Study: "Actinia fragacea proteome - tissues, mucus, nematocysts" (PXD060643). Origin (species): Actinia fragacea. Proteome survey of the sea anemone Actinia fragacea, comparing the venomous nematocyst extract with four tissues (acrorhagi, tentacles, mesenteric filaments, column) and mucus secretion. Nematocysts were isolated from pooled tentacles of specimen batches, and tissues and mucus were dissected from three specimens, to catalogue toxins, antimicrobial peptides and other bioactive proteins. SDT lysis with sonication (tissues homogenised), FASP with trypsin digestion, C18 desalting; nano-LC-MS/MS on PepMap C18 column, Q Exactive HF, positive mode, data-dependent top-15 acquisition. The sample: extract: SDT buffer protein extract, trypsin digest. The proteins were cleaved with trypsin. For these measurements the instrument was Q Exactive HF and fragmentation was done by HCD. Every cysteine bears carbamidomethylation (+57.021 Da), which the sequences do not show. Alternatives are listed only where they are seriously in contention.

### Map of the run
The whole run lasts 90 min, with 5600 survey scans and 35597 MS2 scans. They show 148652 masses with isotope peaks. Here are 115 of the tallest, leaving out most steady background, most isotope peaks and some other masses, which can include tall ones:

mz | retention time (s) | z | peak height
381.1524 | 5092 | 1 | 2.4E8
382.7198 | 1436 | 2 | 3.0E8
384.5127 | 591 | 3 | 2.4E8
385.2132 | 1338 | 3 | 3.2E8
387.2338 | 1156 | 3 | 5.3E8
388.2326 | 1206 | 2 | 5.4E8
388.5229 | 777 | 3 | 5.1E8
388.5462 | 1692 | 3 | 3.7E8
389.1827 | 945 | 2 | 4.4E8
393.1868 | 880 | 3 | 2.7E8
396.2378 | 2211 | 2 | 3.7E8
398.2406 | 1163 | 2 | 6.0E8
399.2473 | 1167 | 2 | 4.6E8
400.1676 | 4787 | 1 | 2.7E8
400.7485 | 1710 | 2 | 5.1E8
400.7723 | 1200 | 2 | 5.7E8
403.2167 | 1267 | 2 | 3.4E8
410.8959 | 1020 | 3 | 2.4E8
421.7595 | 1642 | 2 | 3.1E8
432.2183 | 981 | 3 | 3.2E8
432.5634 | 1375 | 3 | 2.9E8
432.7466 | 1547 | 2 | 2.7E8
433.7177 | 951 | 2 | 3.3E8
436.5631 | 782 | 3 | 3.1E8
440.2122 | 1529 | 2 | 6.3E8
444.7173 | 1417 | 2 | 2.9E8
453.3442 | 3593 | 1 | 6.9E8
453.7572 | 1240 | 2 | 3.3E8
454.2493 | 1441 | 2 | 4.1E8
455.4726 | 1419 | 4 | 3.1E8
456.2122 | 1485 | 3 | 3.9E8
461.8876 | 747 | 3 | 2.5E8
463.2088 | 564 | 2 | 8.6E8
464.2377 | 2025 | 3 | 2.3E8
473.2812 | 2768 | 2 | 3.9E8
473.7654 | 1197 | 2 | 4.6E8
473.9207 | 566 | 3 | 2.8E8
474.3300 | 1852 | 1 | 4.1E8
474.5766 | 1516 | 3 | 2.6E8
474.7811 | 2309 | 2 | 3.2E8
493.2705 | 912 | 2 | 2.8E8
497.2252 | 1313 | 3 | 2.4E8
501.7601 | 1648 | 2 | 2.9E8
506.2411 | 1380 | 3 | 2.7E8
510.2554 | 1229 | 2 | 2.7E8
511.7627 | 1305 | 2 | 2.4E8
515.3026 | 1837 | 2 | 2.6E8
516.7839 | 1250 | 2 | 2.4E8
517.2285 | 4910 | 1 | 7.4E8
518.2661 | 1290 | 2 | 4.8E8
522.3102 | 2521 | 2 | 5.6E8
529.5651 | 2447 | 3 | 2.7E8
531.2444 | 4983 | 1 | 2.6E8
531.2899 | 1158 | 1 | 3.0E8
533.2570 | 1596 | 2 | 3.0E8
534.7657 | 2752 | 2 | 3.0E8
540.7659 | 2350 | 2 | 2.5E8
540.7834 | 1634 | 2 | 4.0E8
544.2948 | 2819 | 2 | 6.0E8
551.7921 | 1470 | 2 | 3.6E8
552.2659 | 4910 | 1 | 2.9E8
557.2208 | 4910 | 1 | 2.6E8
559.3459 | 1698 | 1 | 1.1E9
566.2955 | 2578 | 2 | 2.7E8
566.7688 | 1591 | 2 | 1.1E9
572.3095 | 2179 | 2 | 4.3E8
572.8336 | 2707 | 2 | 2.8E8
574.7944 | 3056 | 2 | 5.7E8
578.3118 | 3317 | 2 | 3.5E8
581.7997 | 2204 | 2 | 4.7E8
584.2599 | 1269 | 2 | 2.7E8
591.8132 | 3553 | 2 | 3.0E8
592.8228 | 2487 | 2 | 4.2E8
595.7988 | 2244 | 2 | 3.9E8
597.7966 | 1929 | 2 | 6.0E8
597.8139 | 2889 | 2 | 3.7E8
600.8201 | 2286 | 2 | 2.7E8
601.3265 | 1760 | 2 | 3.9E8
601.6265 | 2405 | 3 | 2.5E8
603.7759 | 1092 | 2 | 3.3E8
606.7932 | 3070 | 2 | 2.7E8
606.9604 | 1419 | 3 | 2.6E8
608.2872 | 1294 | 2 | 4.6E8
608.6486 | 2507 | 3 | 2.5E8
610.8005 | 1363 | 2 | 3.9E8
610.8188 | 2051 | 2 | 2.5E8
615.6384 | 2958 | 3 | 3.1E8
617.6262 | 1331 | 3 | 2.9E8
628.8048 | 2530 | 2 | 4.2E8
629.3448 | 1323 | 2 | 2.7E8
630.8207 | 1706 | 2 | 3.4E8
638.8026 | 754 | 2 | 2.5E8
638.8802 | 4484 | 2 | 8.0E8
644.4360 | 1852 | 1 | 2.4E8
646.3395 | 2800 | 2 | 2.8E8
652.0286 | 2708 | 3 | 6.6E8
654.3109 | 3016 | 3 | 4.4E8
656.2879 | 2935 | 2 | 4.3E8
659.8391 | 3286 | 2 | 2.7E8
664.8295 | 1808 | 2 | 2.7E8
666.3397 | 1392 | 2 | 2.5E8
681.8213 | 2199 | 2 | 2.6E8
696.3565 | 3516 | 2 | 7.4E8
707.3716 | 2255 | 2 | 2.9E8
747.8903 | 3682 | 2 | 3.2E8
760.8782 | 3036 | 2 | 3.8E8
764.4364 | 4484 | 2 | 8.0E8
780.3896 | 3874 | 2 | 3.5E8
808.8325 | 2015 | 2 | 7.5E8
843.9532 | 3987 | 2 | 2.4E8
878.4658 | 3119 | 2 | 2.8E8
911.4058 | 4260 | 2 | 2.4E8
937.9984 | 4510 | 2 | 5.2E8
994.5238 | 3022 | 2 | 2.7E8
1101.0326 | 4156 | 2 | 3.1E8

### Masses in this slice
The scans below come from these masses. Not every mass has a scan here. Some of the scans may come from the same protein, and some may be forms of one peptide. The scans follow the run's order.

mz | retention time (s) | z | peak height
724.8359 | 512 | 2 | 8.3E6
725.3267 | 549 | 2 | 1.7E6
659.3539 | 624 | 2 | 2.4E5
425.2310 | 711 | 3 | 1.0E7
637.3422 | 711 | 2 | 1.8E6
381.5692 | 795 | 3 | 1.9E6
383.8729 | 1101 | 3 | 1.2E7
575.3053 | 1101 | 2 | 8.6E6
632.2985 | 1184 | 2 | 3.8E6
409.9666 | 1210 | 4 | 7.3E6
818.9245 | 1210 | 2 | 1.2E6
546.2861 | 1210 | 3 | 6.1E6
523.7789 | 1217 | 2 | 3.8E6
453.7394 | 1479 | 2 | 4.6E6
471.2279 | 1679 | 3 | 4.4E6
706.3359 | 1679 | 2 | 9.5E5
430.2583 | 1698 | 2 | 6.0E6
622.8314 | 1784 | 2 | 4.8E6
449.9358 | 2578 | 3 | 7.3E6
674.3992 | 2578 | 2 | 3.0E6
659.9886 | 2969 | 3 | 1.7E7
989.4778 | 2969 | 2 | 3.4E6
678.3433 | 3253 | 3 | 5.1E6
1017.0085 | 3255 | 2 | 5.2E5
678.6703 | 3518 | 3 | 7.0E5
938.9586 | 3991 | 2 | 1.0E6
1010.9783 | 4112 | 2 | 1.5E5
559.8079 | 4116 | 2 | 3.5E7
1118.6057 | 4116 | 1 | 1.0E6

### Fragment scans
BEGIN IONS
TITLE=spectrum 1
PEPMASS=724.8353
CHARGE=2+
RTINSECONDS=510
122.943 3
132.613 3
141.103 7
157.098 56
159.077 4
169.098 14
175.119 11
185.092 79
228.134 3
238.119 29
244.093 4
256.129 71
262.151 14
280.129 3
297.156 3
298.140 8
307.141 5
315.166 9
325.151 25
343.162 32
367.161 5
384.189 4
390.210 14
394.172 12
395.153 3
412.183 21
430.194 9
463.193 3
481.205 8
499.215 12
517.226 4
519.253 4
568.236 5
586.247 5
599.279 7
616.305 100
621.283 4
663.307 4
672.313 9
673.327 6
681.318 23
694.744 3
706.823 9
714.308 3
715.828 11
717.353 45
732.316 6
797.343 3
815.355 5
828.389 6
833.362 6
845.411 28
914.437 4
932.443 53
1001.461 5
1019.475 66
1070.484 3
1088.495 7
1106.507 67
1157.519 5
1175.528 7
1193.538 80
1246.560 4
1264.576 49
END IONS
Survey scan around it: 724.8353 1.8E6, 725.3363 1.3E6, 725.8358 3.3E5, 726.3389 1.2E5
Identified fragments:
175.119: y1+
262.151: y2+
390.210: y3+
519.253: y4+
616.305: y5+
717.353: y6+
845.411: y7+
932.443: y8+
1019.475: y9+
1106.507: y10+
1193.538: y11+
1264.576: y12+
681.318: y13++
185.092: b2+
256.129: b3+
343.162: b4+
430.194: b5+
517.226: b6+
732.316: b8+
833.362: b9+
599.279: y5-NH3+
828.389: y7-NH3+
914.437: y8-H2O+
1001.461: y9-H2O+
1088.495: y10-H2O+
1175.528: y11-H2O+
1246.560: y12-H2O+
672.313: y13-H2O++
238.119: b3-H2O+
325.151: b4-H2O+
412.183: b5-H2O+
499.215: b6-H2O+
586.247: b7-H2O+
714.308: b8-H2O+
815.355: b9-H2O+
157.098: a2+
228.134: a3+
315.166: a4+
715.828: precursor-H2O++
141.103: int(PA-CO)
159.077: int(AS)
169.098: int(PA)
Leading candidate: SPASSSSQTPEQSR (confident, 99%)

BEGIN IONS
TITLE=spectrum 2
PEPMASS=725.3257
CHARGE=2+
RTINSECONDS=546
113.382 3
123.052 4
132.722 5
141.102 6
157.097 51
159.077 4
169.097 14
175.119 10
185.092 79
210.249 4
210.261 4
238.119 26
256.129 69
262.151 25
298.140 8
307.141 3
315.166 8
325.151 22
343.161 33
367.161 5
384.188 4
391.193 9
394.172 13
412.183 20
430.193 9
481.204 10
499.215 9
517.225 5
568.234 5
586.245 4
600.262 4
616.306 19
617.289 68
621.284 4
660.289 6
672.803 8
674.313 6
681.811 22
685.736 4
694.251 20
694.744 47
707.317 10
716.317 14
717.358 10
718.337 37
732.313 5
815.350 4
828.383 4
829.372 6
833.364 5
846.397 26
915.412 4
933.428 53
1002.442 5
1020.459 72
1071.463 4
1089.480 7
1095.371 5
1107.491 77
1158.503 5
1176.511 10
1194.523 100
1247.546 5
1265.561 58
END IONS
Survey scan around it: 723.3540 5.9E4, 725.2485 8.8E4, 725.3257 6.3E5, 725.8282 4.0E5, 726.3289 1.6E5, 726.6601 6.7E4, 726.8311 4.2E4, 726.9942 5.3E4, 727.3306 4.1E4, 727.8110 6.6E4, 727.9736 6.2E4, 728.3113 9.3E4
Against scan 1, the neutral mass is about 0.98 Da heavier. Shared peaks include scan 1's b3+, b4+, b5+, b6+, b8+, b9+, y1+ and y2+. Shifted by that mass: scan 1's y3+ to 391.193, y5+ to 617.289, y6+ to 718.337, y7+ to 846.397, y8+ to 933.428.
Identified fragments:
175.119: y1+
262.151: y2+
391.193: y3+
617.289: y5+
718.337: y6+
846.397: y7+
933.428: y8+
1020.459: y9+
1107.491: y10+
1194.523: y11+
1265.561: y12+
681.811: y13++
185.092: b2+
256.129: b3+
343.161: b4+
430.193: b5+
517.225: b6+
732.313: b8+
833.364: b9+
600.262: y5-NH3+
828.383: y7-H2O+
829.372: y7-NH3+
915.412: y8-H2O+
1002.442: y9-H2O+
1089.480: y10-H2O+
1176.511: y11-H2O+
1247.546: y12-H2O+
672.803: y13-H2O++
238.119: b3-H2O+
325.151: b4-H2O+
412.183: b5-H2O+
499.215: b6-H2O+
586.245: b7-H2O+
815.350: b9-H2O+
157.097: a2+
315.166: a4+
716.317: precursor-H2O++
141.102: int(PA-CO)
159.077: int(AS)
169.097: int(PA)
Leading candidate: SPASSSSQTPEQ(deam)SR (confident, 99%)

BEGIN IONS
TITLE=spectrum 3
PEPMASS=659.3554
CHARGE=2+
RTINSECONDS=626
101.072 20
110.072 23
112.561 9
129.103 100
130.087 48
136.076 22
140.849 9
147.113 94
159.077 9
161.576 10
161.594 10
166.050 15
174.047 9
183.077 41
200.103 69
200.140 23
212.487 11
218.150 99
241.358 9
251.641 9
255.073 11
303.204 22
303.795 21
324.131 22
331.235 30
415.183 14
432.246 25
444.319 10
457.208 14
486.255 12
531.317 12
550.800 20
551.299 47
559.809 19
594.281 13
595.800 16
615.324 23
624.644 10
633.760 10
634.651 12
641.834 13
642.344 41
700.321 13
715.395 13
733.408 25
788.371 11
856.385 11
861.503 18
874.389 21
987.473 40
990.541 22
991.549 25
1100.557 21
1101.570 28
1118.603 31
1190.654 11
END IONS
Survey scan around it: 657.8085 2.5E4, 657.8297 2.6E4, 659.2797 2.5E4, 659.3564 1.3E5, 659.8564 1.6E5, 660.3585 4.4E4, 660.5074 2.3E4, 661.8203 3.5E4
Identified fragments:
147.113: y1+
218.150: y2+
331.235: y3+
444.319: y4+
733.408: y7+
861.503: y8+
990.541: y9+
1118.603: y10+
559.809: y10++
200.103: b2+
457.208: b4+
700.321: b6+
874.389: b8+
987.473: b9+
1100.557: b10+
129.103: y1-H2O+
130.087: y1-NH3+
200.140: y2-H2O+
715.395: y7-H2O+
1101.570: y10-NH3+
550.800: y10-H2O++
551.299: y10-NH3++
615.324: y11-NH3++
183.077: b2-NH3+
856.385: b8-H2O+
101.072: imm. Q
991.549: y9+ isotope
Leading candidate: AQQEKDSSIIAK (confident, 99%)

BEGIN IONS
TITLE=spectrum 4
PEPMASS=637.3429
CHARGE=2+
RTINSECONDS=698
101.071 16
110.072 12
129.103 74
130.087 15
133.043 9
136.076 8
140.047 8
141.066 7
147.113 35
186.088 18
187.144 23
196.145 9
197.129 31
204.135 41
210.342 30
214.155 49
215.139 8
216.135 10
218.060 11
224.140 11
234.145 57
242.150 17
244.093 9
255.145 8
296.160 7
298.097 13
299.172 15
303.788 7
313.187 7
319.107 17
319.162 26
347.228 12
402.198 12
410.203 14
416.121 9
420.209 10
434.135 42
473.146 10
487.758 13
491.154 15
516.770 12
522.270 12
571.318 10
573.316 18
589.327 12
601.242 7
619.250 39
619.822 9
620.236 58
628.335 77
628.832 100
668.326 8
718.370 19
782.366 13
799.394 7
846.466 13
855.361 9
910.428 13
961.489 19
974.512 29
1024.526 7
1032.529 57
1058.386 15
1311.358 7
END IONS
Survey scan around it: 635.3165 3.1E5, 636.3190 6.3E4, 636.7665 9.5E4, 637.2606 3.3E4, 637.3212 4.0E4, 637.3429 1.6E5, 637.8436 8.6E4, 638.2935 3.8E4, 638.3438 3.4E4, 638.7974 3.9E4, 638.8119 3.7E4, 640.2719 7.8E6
Identified fragments:
147.113: y1+
234.145: y2+
347.228: y3+
589.327: y5+
718.370: y6+
846.466: y7+
961.489: y8+
1032.529: y9+
516.770: y9++
573.316: y10++
242.150: b2+
313.187: b3+
799.394: b7+
129.103: y1-H2O+
130.087: y1-NH3+
216.135: y2-H2O+
571.318: y5-H2O+
224.140: b2-H2O+
296.160: b3-NH3+
410.203: b4-H2O+
668.326: b6-NH3+
782.366: b7-NH3+
910.428: b8-NH3+
101.071: a1+
214.155: a2+
628.335: precursor-H2O++
628.832: precursor-NH3++
244.093: int(EN)
Leading candidate: QLADKENQLSK (confident, 99%)

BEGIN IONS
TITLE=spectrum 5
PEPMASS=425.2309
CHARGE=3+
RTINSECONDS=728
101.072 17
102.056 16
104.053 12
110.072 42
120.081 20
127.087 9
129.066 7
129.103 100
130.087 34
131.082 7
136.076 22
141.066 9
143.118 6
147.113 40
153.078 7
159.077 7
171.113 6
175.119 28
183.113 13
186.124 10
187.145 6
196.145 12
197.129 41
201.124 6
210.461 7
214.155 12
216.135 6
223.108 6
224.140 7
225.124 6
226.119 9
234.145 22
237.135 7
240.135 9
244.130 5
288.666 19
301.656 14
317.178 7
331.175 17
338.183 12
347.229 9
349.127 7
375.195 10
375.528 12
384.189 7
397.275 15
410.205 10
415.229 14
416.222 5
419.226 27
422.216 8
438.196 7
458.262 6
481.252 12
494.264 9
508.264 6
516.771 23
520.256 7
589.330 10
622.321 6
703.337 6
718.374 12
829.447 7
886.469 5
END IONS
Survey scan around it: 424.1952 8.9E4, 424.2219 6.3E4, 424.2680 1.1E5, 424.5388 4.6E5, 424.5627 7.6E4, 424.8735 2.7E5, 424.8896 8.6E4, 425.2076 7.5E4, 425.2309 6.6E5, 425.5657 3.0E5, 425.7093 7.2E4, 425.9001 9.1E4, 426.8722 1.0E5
Same neutral mass as scan 4, in a different charge state. The peaks in common include scan 4's y1+, y2+, y3+, y5+, y6+ and y9++.
Identified fragments:
147.113: y1+
234.145: y2+
347.229: y3+
589.330: y5+
718.374: y6+
481.252: y8++
516.771: y9++
129.103: y1-H2O+
130.087: y1-NH3+
216.135: y2-H2O+
458.262: y4-NH3+
829.447: y7-NH3+
415.229: y7-NH3++
224.140: b2-H2O+
225.124: b2-NH3+
410.205: b4-H2O+
101.072: a1+
214.155: a2+
419.226: precursor-H2O+++
102.056: imm. E
Leading candidate: QLADKENQLSK (confident, 99%)

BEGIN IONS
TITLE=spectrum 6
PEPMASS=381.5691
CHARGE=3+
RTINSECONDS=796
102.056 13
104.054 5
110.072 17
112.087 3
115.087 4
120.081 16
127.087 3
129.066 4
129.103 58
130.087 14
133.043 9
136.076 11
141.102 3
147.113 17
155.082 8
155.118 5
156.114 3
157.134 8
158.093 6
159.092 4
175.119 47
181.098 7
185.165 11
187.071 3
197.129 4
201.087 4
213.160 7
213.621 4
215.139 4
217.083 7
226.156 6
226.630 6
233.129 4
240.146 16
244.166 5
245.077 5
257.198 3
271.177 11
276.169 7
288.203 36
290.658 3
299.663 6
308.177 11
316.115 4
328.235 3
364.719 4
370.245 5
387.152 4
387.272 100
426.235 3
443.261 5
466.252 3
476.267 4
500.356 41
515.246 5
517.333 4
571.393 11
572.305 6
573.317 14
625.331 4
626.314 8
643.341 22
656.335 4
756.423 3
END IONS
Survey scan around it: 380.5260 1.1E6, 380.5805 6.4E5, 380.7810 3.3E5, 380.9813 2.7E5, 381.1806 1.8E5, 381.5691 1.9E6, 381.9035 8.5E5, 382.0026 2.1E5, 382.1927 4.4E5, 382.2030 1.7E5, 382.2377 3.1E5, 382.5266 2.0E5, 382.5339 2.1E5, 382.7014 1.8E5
Identified fragments:
175.119: y1+
288.203: y2+
387.272: y3+
500.356: y4+
571.393: y5+
257.198: b2+
129.103: b2++
328.235: b3+
443.261: b4+
572.305: b5+
643.341: b6+
756.423: b7+
158.093: y1-NH3+
271.177: y2-NH3+
370.245: y3-NH3+
426.235: b4-NH3+
213.621: b4-NH3++
625.331: b6-H2O+
626.314: b6-NH3+
185.165: int(IV-CO)
187.071: int(AD)
201.087: int(EA)
213.160: int(IV)
217.083: int(DE-CO)
245.077: int(DE)
316.115: int(ADE)
387.152: int(ADEA)
102.056: imm. E
112.087: imm. R-NH3
Leading candidate: KKADEAIVLR (confident, 99%)

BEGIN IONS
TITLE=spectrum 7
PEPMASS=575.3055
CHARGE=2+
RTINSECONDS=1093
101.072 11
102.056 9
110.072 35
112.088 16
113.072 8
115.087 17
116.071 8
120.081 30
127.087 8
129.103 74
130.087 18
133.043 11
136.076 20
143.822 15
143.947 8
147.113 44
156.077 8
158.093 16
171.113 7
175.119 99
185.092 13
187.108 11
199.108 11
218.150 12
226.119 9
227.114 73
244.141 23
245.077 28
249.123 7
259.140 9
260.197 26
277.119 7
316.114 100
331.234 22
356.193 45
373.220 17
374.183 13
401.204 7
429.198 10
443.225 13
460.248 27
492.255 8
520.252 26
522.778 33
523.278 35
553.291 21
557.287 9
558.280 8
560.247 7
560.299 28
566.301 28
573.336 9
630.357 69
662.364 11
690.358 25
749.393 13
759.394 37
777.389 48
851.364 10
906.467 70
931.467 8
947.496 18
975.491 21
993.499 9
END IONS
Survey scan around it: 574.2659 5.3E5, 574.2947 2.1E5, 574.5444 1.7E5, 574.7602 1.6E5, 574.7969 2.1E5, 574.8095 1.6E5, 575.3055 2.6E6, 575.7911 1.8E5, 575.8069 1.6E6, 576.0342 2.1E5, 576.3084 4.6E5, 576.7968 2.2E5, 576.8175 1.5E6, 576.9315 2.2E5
Identified fragments:
175.119: y1+
373.220: y3+
460.248: y4+
573.336: y5+
630.357: y6+
759.394: y7+
906.467: y8+
244.141: b2+
520.252: b4+
690.358: b6+
777.389: b7+
975.491: b9+
158.093: y1-NH3+
259.140: y2-NH3+
356.193: y3-NH3+
443.225: y4-NH3+
522.778: y9-H2O++
523.278: y9-NH3++
227.114: b2-NH3+
374.183: b3-NH3+
560.247: b5-NH3+
492.255: a4+
662.364: a6+
749.393: a7+
947.496: a9+
566.301: precursor-H2O++
171.113: int(GI)
185.092: int(SP)
199.108: int(PT)
249.123: int(FE-CO)
277.119: int(FE)
102.056: imm. E
112.088: imm. R-NH3
120.081: imm. F
Leading candidate: SRFEGISPTR (confident, 99%)

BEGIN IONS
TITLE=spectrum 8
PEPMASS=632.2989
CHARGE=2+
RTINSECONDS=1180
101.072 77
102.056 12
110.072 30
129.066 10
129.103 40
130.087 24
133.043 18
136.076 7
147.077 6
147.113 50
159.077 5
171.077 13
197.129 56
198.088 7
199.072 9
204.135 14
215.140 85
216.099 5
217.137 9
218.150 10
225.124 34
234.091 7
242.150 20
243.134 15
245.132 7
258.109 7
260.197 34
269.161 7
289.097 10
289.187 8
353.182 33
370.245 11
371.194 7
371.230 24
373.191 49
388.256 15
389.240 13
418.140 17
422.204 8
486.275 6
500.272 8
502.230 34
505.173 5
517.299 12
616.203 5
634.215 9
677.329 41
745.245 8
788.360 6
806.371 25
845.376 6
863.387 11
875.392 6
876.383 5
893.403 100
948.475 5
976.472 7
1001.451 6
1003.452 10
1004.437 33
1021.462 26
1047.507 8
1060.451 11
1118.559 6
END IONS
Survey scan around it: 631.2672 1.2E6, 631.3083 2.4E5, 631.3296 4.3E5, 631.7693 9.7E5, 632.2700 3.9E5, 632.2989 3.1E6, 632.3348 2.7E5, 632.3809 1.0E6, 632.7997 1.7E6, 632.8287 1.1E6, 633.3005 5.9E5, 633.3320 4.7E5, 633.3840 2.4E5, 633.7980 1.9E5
Identified fragments:
147.113: y1+
260.197: y2+
389.240: y3+
517.299: y4+
677.329: y5+
806.371: y6+
893.403: y7+
1021.462: y8+
243.134: b2+
371.194: b3+
129.103: y1-H2O+
130.087: y1-NH3+
371.230: y3-H2O+
500.272: y4-NH3+
788.360: y6-H2O+
875.392: y7-H2O+
876.383: y7-NH3+
1003.452: y8-H2O+
1004.437: y8-NH3+
502.230: y8-H2O++
225.124: b2-H2O+
353.182: b3-H2O+
102.056: a1+
215.140: a2+
198.088: int(QS-H2O)
216.099: int(QS)
242.150: int(LQ)
258.109: int(QE)
289.097: int(CQ)
418.140: int(ECQ)
505.173: int(QSEC)
101.072: imm. Q
133.043: imm. C(cam)
Leading candidate: ELQSECQELK (confident, 99%)
Probable co-eluting peptide: RSALMGCSIAAK, 2+, precursor 632.83. Ions: y2+ 218.150, y3+ 289.187, b8+ 863.387, b9+ 976.472, b10+ 1047.507

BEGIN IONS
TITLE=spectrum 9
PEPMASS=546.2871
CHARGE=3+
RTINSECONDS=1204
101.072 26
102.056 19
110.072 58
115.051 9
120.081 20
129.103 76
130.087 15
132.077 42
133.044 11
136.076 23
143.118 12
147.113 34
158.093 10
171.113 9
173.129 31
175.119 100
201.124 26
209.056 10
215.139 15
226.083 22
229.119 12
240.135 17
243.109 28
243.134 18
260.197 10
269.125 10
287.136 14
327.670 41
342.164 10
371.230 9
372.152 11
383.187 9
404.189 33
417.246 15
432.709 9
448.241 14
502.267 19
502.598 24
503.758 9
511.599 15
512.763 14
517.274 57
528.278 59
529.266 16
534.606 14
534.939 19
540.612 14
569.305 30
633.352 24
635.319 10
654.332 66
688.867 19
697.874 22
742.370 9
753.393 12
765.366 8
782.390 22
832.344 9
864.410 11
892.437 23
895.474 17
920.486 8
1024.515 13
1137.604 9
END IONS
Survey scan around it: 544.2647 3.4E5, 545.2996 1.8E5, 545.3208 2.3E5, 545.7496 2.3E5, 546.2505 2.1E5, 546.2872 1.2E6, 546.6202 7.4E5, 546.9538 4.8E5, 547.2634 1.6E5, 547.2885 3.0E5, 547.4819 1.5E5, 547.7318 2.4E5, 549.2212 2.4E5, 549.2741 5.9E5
Identified fragments:
175.119: y1+
404.189: y3+
517.274: y4+
654.332: y5+
327.670: y5++
782.390: y6+
895.474: y7+
448.241: y7++
1024.515: y8+
512.763: y8++
1137.604: y9+
569.305: y9++
633.352: y10++
697.874: y11++
243.109: b2+
372.152: b3+
742.370: b6+
158.093: y1-NH3+
765.366: y6-NH3+
383.187: y6-NH3++
503.758: y8-H2O++
688.867: y11-H2O++
753.393: y12-NH3++
226.083: b2-NH3+
540.612: precursor-NH3+++
215.139: int(LE-CO)
243.134: int(LE)
371.230: int(EKL)
101.072: imm. Q
102.056: imm. E
110.072: imm. H
Leading candidate: NQEKLELQHLNDR (confident, 99%)

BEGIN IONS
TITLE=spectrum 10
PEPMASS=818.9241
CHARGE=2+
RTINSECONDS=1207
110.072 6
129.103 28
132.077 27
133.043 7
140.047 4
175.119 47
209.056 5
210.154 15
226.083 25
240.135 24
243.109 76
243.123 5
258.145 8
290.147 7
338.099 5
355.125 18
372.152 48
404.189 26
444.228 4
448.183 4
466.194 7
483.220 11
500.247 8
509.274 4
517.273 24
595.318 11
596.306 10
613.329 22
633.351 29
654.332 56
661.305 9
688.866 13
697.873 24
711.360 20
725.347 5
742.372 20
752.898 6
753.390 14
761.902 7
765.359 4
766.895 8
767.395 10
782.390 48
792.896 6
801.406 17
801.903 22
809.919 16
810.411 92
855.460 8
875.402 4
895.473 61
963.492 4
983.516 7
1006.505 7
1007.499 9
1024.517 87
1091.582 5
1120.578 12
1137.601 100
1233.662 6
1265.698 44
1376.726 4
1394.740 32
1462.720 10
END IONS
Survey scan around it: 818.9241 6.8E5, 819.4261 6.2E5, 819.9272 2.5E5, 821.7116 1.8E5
The same neutral mass as scan 9, in a different charge state and at about the same time. The peaks in common include that scan's y4+, y5+, y6+, y7+, y8+, y9+, y10++ and y11++.
Identified fragments:
175.119: y1+
290.147: y2+
404.189: y3+
517.273: y4+
654.332: y5+
782.390: y6+
895.473: y7+
1024.517: y8+
1137.601: y9+
1265.698: y10+
633.351: y10++
1394.740: y11+
697.873: y11++
761.902: y12++
243.109: b2+
372.152: b3+
500.247: b4+
613.329: b5+
742.372: b6+
855.460: b7+
983.516: b8+
1120.578: b9+
1233.662: b10+
1462.720: b12+
765.359: y6-NH3+
1006.505: y8-H2O+
1007.499: y8-NH3+
1376.726: y11-H2O+
688.866: y11-H2O++
752.898: y12-H2O++
753.390: y12-NH3++
226.083: b2-NH3+
355.125: b3-NH3+
483.220: b4-NH3+
595.318: b5-H2O+
596.306: b5-NH3+
725.347: b6-NH3+
809.919: precursor-H2O++
810.411: precursor-NH3++
240.135: int(EK-H2O)
258.145: int(EK)
110.072: imm. H
Leading candidate: NQEKLELQHLNDR (confident, 99%)

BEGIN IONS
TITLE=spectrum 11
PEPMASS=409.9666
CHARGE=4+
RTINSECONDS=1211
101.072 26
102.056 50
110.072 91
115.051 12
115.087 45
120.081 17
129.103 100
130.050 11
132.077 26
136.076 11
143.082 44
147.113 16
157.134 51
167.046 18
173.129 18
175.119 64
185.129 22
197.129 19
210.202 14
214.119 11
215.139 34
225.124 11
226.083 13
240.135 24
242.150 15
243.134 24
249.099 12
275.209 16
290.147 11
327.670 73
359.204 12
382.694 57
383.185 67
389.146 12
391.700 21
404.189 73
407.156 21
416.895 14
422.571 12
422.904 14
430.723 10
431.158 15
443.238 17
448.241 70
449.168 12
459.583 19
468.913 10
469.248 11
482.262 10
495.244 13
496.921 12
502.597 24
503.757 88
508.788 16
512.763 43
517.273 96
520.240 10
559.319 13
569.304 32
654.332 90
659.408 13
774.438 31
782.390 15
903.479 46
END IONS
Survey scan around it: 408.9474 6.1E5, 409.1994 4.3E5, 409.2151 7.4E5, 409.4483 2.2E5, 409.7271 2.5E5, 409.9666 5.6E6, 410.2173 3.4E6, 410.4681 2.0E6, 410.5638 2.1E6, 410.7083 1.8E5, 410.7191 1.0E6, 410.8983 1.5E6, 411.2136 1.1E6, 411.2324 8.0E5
Same neutral mass as scan 9, at another charge and at about the same time. Recurring here: that scan's y3+, y4+, y5+, y5++, y6+, y7++, y8++ and y9++.
Identified fragments:
175.119: y1+
290.147: y2+
404.189: y3+
517.273: y4+
654.332: y5+
327.670: y5++
782.390: y6+
391.700: y6++
448.241: y7++
512.763: y8++
569.304: y9++
422.571: y10+++
382.694: y6-H2O++
383.185: y6-NH3++
503.757: y8-H2O++
226.083: b2-NH3+
215.139: int(LE-CO)
225.124: int(LE-H2O)
242.150: int(LQ)
243.134: int(LE)
101.072: imm. Q
102.056: imm. E
110.072: imm. H
422.904: y10+++ isotope
Leading candidate: NQEKLELQHLNDR (confident, 99%)

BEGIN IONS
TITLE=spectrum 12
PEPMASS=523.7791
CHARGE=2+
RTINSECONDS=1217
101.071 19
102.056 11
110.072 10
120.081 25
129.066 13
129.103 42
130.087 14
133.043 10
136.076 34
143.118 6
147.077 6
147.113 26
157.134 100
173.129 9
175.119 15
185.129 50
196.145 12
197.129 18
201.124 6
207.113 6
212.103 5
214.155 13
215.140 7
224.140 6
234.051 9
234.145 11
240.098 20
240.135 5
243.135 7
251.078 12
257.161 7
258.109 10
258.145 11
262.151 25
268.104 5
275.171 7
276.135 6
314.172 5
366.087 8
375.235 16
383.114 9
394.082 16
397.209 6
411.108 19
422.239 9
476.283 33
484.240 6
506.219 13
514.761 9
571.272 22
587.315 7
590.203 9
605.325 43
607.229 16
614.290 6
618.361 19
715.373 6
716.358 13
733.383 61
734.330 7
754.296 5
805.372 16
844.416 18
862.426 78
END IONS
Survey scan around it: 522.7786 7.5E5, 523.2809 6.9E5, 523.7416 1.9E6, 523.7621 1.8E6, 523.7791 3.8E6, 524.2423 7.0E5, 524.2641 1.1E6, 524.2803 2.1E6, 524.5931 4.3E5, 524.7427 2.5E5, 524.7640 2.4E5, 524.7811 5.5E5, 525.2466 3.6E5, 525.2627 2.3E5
Identified fragments:
175.119: y1+
262.151: y2+
375.235: y3+
476.283: y4+
605.325: y5+
733.383: y6+
862.426: y7+
185.129: b2+
314.172: b3+
571.272: b5+
587.315: y5-H2O+
715.373: y6-H2O+
716.358: y6-NH3+
844.416: y7-H2O+
157.134: a2+
173.129: int(LS-CO)
197.129: int(TL-H2O)
201.124: int(LS)
215.140: int(TL)
240.098: int(EQ-H2O)
243.135: int(LE)
258.109: int(EQ)
101.071: imm. Q
102.056: imm. E
Leading candidate: ALEQETLSR (confident, 99%)

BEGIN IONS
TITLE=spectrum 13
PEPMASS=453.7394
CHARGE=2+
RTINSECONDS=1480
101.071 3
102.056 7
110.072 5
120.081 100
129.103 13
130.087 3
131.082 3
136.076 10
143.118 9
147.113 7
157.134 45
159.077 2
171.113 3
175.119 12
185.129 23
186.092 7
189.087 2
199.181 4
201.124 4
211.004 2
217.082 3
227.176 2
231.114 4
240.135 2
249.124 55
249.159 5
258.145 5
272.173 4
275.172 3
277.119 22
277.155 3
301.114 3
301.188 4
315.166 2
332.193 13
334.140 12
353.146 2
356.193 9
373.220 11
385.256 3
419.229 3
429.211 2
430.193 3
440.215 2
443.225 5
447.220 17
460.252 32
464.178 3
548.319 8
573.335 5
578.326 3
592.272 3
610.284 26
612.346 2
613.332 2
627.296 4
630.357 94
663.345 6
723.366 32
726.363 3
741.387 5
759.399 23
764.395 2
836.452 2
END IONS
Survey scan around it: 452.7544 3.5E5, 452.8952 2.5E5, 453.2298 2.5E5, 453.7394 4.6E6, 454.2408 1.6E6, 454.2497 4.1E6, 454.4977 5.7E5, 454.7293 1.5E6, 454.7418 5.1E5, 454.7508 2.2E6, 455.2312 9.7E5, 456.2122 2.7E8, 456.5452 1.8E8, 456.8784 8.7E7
Relative to scan 7, the neutral mass is about 243.13 Da lighter. The peaks in common include scan 7's y1+, y3+, y4+, y5+, y6+ and y7+. Shifted by that mass: scan 7's b4+ to 277.119 (b2+ here), b6+ to 447.220 (b4+ here).
Identified fragments:
175.119: y1+
373.220: y3+
460.252: y4+
573.335: y5+
630.357: y6+
759.399: y7+
277.119: b2+
334.140: b3+
447.220: b4+
356.193: y3-NH3+
443.225: y4-NH3+
612.346: y6-H2O+
613.332: y6-NH3+
741.387: y7-H2O+
429.211: b4-H2O+
249.124: a2+
419.229: a4+
143.118: int(GI-CO)
171.113: int(GI)
201.124: int(IS)
240.135: int(GIS-H2O)
258.145: int(GIS)
102.056: imm. E
120.081: imm. F
Leading candidate: FEGISPTR (confident, 99%)
Probable co-eluting peptide: ALLYDGQK, 2+, precursor 454.25. Ions: y1+ 147.113, b2+ 185.129, y2+ 275.172, y3+ 332.193, y5+ 610.284, y6+ 723.366, y7+ 836.452

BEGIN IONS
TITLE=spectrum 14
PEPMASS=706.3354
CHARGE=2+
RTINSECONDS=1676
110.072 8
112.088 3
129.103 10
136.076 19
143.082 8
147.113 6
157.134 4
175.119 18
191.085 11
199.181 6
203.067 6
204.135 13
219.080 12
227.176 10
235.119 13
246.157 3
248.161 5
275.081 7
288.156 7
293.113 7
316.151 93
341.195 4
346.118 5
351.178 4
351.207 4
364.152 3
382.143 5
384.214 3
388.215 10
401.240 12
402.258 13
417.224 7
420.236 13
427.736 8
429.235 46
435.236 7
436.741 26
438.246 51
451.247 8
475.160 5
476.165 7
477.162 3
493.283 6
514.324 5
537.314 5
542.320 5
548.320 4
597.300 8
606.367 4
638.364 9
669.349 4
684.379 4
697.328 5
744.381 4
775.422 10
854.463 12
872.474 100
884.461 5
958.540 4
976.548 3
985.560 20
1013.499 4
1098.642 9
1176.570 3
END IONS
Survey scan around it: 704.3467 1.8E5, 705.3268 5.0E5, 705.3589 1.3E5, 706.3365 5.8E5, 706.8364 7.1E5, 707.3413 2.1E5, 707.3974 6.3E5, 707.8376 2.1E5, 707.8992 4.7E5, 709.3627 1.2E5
Identified fragments:
175.119: y1+
402.258: y3+
351.207: y6++
451.247: y8++
597.300: y10++
219.080: b2+
382.143: b3+
684.379: y6-NH3+
884.461: y8-NH3+
1013.499: y9-NH3+
1176.570: y10-NH3+
191.085: a2+
697.328: precursor-H2O++
112.088: imm. R-NH3
136.076: imm. Y
Leading candidate: SMYEAELADARR (confident, 98%)

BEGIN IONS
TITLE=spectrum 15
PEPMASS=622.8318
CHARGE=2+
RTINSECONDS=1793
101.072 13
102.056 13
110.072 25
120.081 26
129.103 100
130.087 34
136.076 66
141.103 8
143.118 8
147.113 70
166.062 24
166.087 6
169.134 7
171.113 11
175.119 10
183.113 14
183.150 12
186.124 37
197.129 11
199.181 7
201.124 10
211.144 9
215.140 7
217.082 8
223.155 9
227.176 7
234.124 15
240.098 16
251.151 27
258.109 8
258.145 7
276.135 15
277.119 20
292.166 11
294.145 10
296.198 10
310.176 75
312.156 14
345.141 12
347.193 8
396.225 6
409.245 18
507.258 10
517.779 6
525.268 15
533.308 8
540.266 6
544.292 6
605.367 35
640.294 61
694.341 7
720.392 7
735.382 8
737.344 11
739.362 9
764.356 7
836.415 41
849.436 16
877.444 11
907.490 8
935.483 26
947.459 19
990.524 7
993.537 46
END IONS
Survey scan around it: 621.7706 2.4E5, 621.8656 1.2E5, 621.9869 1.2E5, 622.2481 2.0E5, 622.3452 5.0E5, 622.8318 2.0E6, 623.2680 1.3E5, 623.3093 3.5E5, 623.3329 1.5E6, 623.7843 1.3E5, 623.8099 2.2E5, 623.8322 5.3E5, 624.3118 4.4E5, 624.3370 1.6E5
Identified fragments:
147.113: y1+
310.176: y2+
409.245: y3+
605.367: y5+
720.392: y6+
849.436: y7+
517.779: y9++
396.225: b4+
525.268: b5+
640.294: b6+
737.344: b7+
836.415: b8+
935.483: b9+
129.103: y1-H2O+
130.087: y1-NH3+
292.166: y2-H2O+
507.258: b5-H2O+
183.113: a2+
907.490: a9+
169.134: int(PV-CO)
186.124: int(GK)
197.129: int(PV)
258.145: int(KE)
296.198: int(PVV)
312.156: int(DPV)
101.072: imm. Q
102.056: imm. E
136.076: imm. Y
Leading candidate: (pyro)-QVGKEDPVVYK (confident, 99%)

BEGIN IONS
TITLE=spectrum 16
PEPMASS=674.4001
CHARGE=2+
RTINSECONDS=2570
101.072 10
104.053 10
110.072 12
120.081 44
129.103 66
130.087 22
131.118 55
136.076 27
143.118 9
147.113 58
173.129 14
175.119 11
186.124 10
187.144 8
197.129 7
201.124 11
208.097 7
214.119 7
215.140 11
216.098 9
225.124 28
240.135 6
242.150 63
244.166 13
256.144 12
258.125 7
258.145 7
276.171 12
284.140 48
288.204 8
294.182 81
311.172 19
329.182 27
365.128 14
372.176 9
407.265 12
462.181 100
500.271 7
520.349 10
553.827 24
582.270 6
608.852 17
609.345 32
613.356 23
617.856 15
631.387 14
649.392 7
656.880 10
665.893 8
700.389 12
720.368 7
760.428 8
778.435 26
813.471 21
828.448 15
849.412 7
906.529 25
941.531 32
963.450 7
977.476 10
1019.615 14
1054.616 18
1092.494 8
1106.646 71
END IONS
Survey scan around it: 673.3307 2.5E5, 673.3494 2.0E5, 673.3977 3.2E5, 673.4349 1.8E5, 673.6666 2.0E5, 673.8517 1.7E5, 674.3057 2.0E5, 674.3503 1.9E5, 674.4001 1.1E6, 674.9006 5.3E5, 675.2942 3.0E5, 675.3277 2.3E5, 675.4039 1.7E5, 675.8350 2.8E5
Identified fragments:
147.113: y1+
294.182: y2+
407.265: y3+
520.349: y4+
649.392: y5+
778.435: y6+
906.529: y7+
1019.615: y8+
1106.646: y9+
553.827: y9++
617.856: y10++
242.150: b2+
329.182: b3+
828.448: b7+
941.531: b8+
1054.616: b9+
129.103: y1-H2O+
130.087: y1-NH3+
276.171: y2-H2O+
631.387: y5-H2O+
760.428: y6-H2O+
608.852: y10-H2O++
609.345: y10-NH3++
225.124: b2-NH3+
311.172: b3-H2O+
173.129: int(SL-CO)
201.124: int(SL)
216.098: int(QS)
240.135: int(KE-H2O)
258.145: int(KE)
372.176: int(EEL)
500.271: int(LKEE)
101.072: imm. Q
120.081: imm. F
Leading candidate: LQSLKEELIFK (confident, 99%)

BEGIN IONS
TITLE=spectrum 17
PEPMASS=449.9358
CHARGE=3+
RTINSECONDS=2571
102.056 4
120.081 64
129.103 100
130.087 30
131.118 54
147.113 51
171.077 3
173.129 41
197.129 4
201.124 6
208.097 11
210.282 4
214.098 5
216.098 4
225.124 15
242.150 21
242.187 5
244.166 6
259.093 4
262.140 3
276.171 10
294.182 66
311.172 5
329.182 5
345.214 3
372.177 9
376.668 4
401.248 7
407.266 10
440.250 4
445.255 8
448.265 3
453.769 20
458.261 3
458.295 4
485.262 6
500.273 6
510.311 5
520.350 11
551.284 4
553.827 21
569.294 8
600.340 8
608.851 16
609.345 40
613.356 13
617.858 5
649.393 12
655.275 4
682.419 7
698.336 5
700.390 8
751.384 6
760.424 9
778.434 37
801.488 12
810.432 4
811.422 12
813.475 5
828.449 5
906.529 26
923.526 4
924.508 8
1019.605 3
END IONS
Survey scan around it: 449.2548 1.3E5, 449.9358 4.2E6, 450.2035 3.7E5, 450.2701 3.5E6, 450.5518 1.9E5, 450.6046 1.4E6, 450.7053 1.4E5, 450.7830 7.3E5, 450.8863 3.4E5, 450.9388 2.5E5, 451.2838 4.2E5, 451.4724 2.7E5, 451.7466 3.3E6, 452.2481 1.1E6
The same neutral mass as scan 16, at another charge and at about the same time. Recurring here: that scan's y2+, y3+, y4+, y5+, y6+, y7+, y9++ and y10++.
Identified fragments:
147.113: y1+
294.182: y2+
407.266: y3+
520.350: y4+
649.393: y5+
778.434: y6+
906.529: y7+
453.769: y7++
510.311: y8++
553.827: y9++
617.858: y10++
242.150: b2+
329.182: b3+
828.449: b7+
129.103: y1-H2O+
130.087: y1-NH3+
276.171: y2-H2O+
760.424: y6-H2O+
445.255: y7-NH3++
608.851: y10-H2O++
609.345: y10-NH3++
225.124: b2-NH3+
311.172: b3-H2O+
810.432: b7-H2O+
811.422: b7-NH3+
923.526: b8-H2O+
924.508: b8-NH3+
173.129: int(SL-CO)
201.124: int(SL)
216.098: int(QS)
242.187: int(LK)
259.093: int(EE)
372.177: int(EEL)
458.261: int(SLKE)
485.262: int(EELI)
500.273: int(LKEE)
102.056: imm. E
120.081: imm. F
Leading candidate: LQSLKEELIFK (confident, 99%)

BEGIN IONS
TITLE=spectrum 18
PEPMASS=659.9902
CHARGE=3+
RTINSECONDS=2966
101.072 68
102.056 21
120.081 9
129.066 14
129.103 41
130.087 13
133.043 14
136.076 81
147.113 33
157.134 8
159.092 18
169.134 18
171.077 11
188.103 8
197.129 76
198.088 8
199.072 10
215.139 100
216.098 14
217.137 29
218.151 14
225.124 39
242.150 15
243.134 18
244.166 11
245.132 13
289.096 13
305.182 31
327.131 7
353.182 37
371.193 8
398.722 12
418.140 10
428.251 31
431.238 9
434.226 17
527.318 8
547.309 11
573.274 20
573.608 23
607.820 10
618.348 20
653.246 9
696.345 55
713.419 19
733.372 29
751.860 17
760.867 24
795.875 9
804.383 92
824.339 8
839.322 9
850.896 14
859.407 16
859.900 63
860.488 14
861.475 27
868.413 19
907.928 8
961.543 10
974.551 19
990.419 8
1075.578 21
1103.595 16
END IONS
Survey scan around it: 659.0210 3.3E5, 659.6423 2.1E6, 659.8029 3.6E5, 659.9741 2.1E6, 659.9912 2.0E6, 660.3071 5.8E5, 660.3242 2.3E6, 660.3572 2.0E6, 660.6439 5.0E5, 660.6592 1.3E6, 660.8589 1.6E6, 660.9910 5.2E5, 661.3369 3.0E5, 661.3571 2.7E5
Relative to scan 8, the neutral mass is about 714.37 Da heavier. The peaks in common include scan 8's b2+, b3+ and y1+. Moved by the same mass: that scan's y2+ to 974.551 (y9+ here), y3+ to 1103.595 (y10+ here).
Identified fragments:
147.113: y1+
218.151: y2+
305.182: y3+
434.226: y4+
547.309: y5+
618.348: y6+
733.372: y7+
861.475: y8+
431.238: y8++
974.551: y9+
1103.595: y10+
696.345: y12++
760.867: y13++
804.383: y14++
868.413: y15++
243.134: b2+
371.193: b3+
129.103: y1-H2O+
130.087: y1-NH3+
607.820: y11-NH3++
751.860: y13-H2O++
795.875: y14-NH3++
859.407: y15-H2O++
859.900: y15-NH3++
225.124: b2-H2O+
353.182: b3-H2O+
102.056: a1+
215.139: a2+
188.103: int(QS-CO)
198.088: int(QS-H2O)
216.098: int(QS)
242.150: int(LQ)
289.096: int(CQ)
418.140: int(ECQ)
101.072: imm. Q
133.043: imm. C(cam)
Leading candidate: ELQSECQELKDALESAK (confident, 99%)
Probable co-eluting peptide: IMNTFSVVPSPK, 2+, precursor 660.36. Ions: y2+ 244.166, b2+ 245.132, y4+ 428.251, y5+ 527.318, y7+ 713.419, y8+ 860.488, y9+ 961.543, y10+ 1075.578

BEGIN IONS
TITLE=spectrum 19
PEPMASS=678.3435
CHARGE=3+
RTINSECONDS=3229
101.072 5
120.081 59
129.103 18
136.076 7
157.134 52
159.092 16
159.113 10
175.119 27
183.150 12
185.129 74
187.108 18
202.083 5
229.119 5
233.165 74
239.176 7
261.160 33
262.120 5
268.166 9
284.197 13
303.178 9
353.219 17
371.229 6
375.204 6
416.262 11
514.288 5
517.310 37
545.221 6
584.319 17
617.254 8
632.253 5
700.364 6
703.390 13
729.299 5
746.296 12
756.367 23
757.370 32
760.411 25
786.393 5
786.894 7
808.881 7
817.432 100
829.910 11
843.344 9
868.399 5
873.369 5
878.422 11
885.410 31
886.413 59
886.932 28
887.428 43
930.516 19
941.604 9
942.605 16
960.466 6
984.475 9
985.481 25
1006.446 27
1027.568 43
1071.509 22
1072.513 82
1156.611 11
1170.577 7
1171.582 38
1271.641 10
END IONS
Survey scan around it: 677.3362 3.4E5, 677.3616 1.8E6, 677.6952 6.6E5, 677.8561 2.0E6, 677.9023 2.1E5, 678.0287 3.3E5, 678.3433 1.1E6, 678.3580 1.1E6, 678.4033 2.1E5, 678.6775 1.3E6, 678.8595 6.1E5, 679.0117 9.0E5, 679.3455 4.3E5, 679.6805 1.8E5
Identified fragments:
175.119: y1+
303.178: y2+
416.262: y3+
517.310: y4+
703.390: y5+
760.411: y6+
817.432: y7+
930.516: y8+
1027.568: y9+
514.288: y9++
1156.611: y10+
1271.641: y11+
700.364: y12++
786.393: y14++
829.910: y15++
886.932: y16++
960.466: y17++
261.160: b2+
375.204: b3+
1006.446: b9+
878.422: y16-NH3++
617.254: b6-NH3+
233.165: a2+
202.083: int(NS)
262.120: int(FN)
268.166: int(PLG)
101.072: imm. Q
120.081: imm. F
159.092: imm. W
786.894: y14++ isotope
887.428: y16++ isotope
Leading candidate: LFNSGDKDEPLGGWTIQR (confident, 99%)

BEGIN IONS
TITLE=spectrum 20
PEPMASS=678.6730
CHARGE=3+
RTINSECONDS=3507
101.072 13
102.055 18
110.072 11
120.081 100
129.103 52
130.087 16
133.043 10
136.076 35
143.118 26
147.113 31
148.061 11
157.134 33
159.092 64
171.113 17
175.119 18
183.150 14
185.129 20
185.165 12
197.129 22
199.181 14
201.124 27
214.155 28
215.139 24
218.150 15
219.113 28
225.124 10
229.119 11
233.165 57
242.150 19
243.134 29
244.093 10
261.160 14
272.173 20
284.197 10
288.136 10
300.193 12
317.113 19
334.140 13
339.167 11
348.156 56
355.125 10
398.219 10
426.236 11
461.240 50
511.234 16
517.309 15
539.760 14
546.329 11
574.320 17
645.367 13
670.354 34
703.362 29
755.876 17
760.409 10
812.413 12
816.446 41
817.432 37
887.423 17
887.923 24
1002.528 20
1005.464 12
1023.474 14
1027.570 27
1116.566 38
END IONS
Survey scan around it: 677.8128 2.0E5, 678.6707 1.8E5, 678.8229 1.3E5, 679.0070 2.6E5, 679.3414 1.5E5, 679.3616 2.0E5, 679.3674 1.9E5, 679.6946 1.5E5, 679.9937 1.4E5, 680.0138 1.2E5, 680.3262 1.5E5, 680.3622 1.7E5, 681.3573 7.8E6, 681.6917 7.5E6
Against scan 19, the neutral mass is about 0.99 Da heavier. The peaks in common include scan 19's b2+, y1+, y4+, y6+, y7+ and y9+. Shifted by that mass, divided by the ion's charge: that scan's y16++ to 887.423.
Identified fragments:
175.119: y1+
517.309: y4+
760.409: y6+
817.432: y7+
1027.570: y9+
887.423: y16++
261.160: b2+
233.165: a2+
101.072: imm. Q
102.055: imm. E
120.081: imm. F
159.092: imm. W
887.923: y16++ isotope
Leading candidate: LFN(deam)SGDKDEPLGGWTIQR (likely, 70%)

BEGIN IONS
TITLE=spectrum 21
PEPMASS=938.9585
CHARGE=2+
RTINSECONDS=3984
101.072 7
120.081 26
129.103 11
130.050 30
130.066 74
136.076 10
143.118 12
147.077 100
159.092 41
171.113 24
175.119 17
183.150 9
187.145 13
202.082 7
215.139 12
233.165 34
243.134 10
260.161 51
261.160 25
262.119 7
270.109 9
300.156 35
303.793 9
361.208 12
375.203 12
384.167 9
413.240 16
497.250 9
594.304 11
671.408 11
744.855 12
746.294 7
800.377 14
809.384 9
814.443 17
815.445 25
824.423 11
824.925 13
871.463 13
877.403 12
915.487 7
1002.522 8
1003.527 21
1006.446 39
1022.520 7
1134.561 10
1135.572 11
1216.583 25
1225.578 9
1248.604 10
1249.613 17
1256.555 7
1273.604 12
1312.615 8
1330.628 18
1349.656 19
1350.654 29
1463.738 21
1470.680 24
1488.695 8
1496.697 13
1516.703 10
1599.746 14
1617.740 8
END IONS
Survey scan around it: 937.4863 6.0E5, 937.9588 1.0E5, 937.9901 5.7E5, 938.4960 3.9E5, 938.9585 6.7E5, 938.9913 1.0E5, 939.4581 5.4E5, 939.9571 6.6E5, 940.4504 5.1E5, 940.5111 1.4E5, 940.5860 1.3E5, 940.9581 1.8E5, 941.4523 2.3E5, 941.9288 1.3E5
Compared with scan 19, the neutral mass is about 156.11 Da lighter. The peaks in common include scan 19's b2+, b3+ and b9+. Shifted by that mass: scan 19's y2+ to 147.077 (y1+ here), y3+ to 260.161 (y2+ here), y4+ to 361.208 (y3+ here), y9+ to 871.463 (y8+ here).
Identified fragments:
147.077: y1+
260.161: y2+
361.208: y3+
871.463: y8+
261.160: b2+
375.203: b3+
877.403: b8+
1006.446: b9+
1216.583: b11+
1273.604: b12+
1330.628: b13+
1516.703: b14+
1617.740: b15+
809.384: b15++
130.050: y1-NH3+
243.134: y2-NH3+
1312.615: b13-H2O+
1599.746: b15-H2O+
800.377: b15-H2O++
233.165: a2+
143.118: int(LG-CO)
171.113: int(LG)
187.145: int(TI-CO)
202.082: int(NS)
215.139: int(TI)
262.119: int(FN)
101.072: imm. Q
120.081: imm. F
159.092: imm. W
Leading candidate: LFNSGDKDEPLGGWTIQ (confident, 99%)

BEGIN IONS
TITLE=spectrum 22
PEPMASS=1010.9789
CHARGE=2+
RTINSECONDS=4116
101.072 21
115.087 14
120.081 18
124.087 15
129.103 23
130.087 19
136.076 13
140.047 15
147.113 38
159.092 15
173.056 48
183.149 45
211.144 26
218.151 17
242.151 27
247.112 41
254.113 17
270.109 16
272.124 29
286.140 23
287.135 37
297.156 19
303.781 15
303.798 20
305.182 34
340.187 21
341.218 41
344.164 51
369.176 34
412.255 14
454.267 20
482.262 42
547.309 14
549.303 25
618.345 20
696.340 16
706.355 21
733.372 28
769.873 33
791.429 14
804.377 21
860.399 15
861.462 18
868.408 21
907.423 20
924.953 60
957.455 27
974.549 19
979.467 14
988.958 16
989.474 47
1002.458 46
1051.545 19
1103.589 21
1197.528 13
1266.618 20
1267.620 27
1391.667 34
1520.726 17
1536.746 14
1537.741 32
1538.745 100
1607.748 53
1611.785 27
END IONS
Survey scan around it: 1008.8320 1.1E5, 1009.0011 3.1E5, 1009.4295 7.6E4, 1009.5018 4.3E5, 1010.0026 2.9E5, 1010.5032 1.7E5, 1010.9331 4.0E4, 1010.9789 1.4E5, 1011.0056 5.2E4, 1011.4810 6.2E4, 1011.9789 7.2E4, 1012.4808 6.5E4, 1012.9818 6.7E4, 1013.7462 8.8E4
Relative to scan 18, the neutral mass is about 42.99 Da heavier. The peaks in common include that scan's y6+, y7+, y8+, y9+, y10+, y12++, y14++ and y15++.
Identified fragments:
147.113: y1+
218.151: y2+
305.182: y3+
547.309: y5+
618.345: y6+
733.372: y7+
861.462: y8+
974.549: y9+
1103.589: y10+
1391.667: y12+
696.340: y12++
1520.726: y13+
1607.748: y14+
804.377: y14++
868.408: y15++
924.953: y16++
173.056: b1+
286.140: b2+
129.103: y1-H2O+
130.087: y1-NH3+
1002.458: precursor-NH3++
101.072: imm. Q
Leading candidate: (carb)-ELQSECQELKDALESAK (probable, 90%)

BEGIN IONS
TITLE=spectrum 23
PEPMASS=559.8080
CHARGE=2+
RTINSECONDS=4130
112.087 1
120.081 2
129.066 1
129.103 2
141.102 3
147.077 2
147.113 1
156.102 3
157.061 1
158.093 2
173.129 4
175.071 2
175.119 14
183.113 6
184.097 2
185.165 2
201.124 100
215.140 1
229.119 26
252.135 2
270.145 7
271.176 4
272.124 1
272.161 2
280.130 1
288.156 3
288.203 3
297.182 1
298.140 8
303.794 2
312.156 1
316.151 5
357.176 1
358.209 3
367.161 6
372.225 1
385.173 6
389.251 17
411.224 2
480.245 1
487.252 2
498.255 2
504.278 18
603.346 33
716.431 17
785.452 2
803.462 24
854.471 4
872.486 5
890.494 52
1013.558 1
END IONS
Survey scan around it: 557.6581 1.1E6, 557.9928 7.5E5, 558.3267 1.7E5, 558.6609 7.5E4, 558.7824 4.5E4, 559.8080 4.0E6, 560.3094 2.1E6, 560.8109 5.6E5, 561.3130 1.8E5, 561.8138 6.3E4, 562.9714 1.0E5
Identified fragments:
175.119: y1+
288.203: y2+
389.251: y3+
504.278: y4+
603.346: y5+
716.431: y6+
803.462: y7+
890.494: y8+
229.119: b2+
316.151: b3+
158.093: y1-NH3+
271.176: y2-NH3+
372.225: y3-NH3+
487.252: y4-NH3+
785.452: y7-H2O+
872.486: y8-H2O+
298.140: b3-H2O+
385.173: b4-H2O+
498.255: b5-H2O+
201.124: a2+
288.156: a3+
147.077: int(SS-CO)
157.061: int(SS-H2O)
175.071: int(SS)
215.140: int(TL)
112.087: imm. R-NH3
Leading candidate: DLSSLVDTLR (confident, 99%)

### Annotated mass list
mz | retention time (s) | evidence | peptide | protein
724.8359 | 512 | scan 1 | SPASSSSQTPEQSR | Lamin-A-like isoform X2 (A0A6P8IXY5)
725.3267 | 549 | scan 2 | SPASSSSQTPEQ(deam)SR | Lamin-A-like isoform X2 (A0A6P8IXY5)
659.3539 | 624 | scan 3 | AQQEKDSSIIAK | Lamin-A-like isoform X2 (A0A6P8IXY5)
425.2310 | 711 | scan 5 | QLADKENQLSK | Lamin-A-like isoform X2 (A0A6P8IXY5)
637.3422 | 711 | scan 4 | QLADKENQLSK | Lamin-A-like isoform X2 (A0A6P8IXY5)
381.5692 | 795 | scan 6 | KKADEAIVLR | Lamin-A-like isoform X2 (A0A6P8IXY5)
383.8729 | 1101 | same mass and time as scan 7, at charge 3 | SRFEGISPTR | Lamin-A-like isoform X2 (A0A6P8IXY5)
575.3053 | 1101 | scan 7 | SRFEGISPTR | Lamin-A-like isoform X2 (A0A6P8IXY5)
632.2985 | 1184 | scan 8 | ELQSECQELK | Lamin-A-like isoform X2 (A0A6P8IXY5)
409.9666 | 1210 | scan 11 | NQEKLELQHLNDR | Lamin-A-like isoform X2 (A0A6P8IXY5)
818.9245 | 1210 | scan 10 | NQEKLELQHLNDR | Lamin-A-like isoform X2 (A0A6P8IXY5)
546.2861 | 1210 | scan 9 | NQEKLELQHLNDR | Lamin-A-like isoform X2 (A0A6P8IXY5)
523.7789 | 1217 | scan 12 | ALEQETLSR | Lamin-A-like isoform X2 (A0A6P8IXY5)
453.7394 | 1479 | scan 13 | FEGISPTR | Lamin-A-like isoform X2 (A0A6P8IXY5)
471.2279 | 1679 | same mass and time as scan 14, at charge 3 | SMYEAELADARR | Lamin-A-like isoform X2 (A0A6P8IXY5)
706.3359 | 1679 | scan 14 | SMYEAELADARR | Lamin-A-like isoform X2 (A0A6P8IXY5)
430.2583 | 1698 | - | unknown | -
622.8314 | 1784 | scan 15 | (pyro)-QVGKEDPVVYK | Lamin-A-like isoform X2 (A0A6P8IXY5)
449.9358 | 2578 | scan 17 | LQSLKEELIFK | Lamin-A-like isoform X2 (A0A6P8IXY5)
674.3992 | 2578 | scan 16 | LQSLKEELIFK | Lamin-A-like isoform X2 (A0A6P8IXY5)
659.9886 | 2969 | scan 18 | ELQSECQELKDALESAK | Lamin-A-like isoform X2 (A0A6P8IXY5)
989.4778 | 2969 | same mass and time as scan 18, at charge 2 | ELQSECQELKDALESAK | Lamin-A-like isoform X2 (A0A6P8IXY5)
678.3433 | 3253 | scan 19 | LFNSGDKDEPLGGWTIQR | Lamin-A-like isoform X2 (A0A6P8IXY5)
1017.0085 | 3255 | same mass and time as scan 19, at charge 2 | LFNSGDKDEPLGGWTIQR | Lamin-A-like isoform X2 (A0A6P8IXY5)
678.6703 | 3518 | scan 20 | LFN(deam)SGDKDEPLGGWTIQR (uncertain) | Lamin-A-like isoform X2 (A0A6P8IXY5), if the peptide is right
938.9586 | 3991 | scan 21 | LFNSGDKDEPLGGWTIQ | Lamin-A-like isoform X2 (A0A6P8IXY5)
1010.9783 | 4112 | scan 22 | (carb)-ELQSECQELKDALESAK | Lamin-A-like isoform X2 (A0A6P8IXY5)
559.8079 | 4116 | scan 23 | DLSSLVDTLR | Lamin-A-like isoform X2 (A0A6P8IXY5)
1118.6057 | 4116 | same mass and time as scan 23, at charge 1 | DLSSLVDTLR | Lamin-A-like isoform X2 (A0A6P8IXY5)

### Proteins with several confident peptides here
- Scans 1, 2, 3, 4, 5, 6, 7, 8, 9, 10, 11, 12, 13, 14, 15, 16, 17, 18, 19, 21, 22 and 23: 16 peptides of Lamin-A-like isoform X2 (LOC116306100, A0A6P8IXY5, Actinia tenebrosa). These scans cover residues 7-30, 34-46, 84-95, 145-155, 169-185, 187-195, 202-212, 284-295, 302-311, 340-349 and 454-482 of its 573 residues. Scan 20 may belong here too.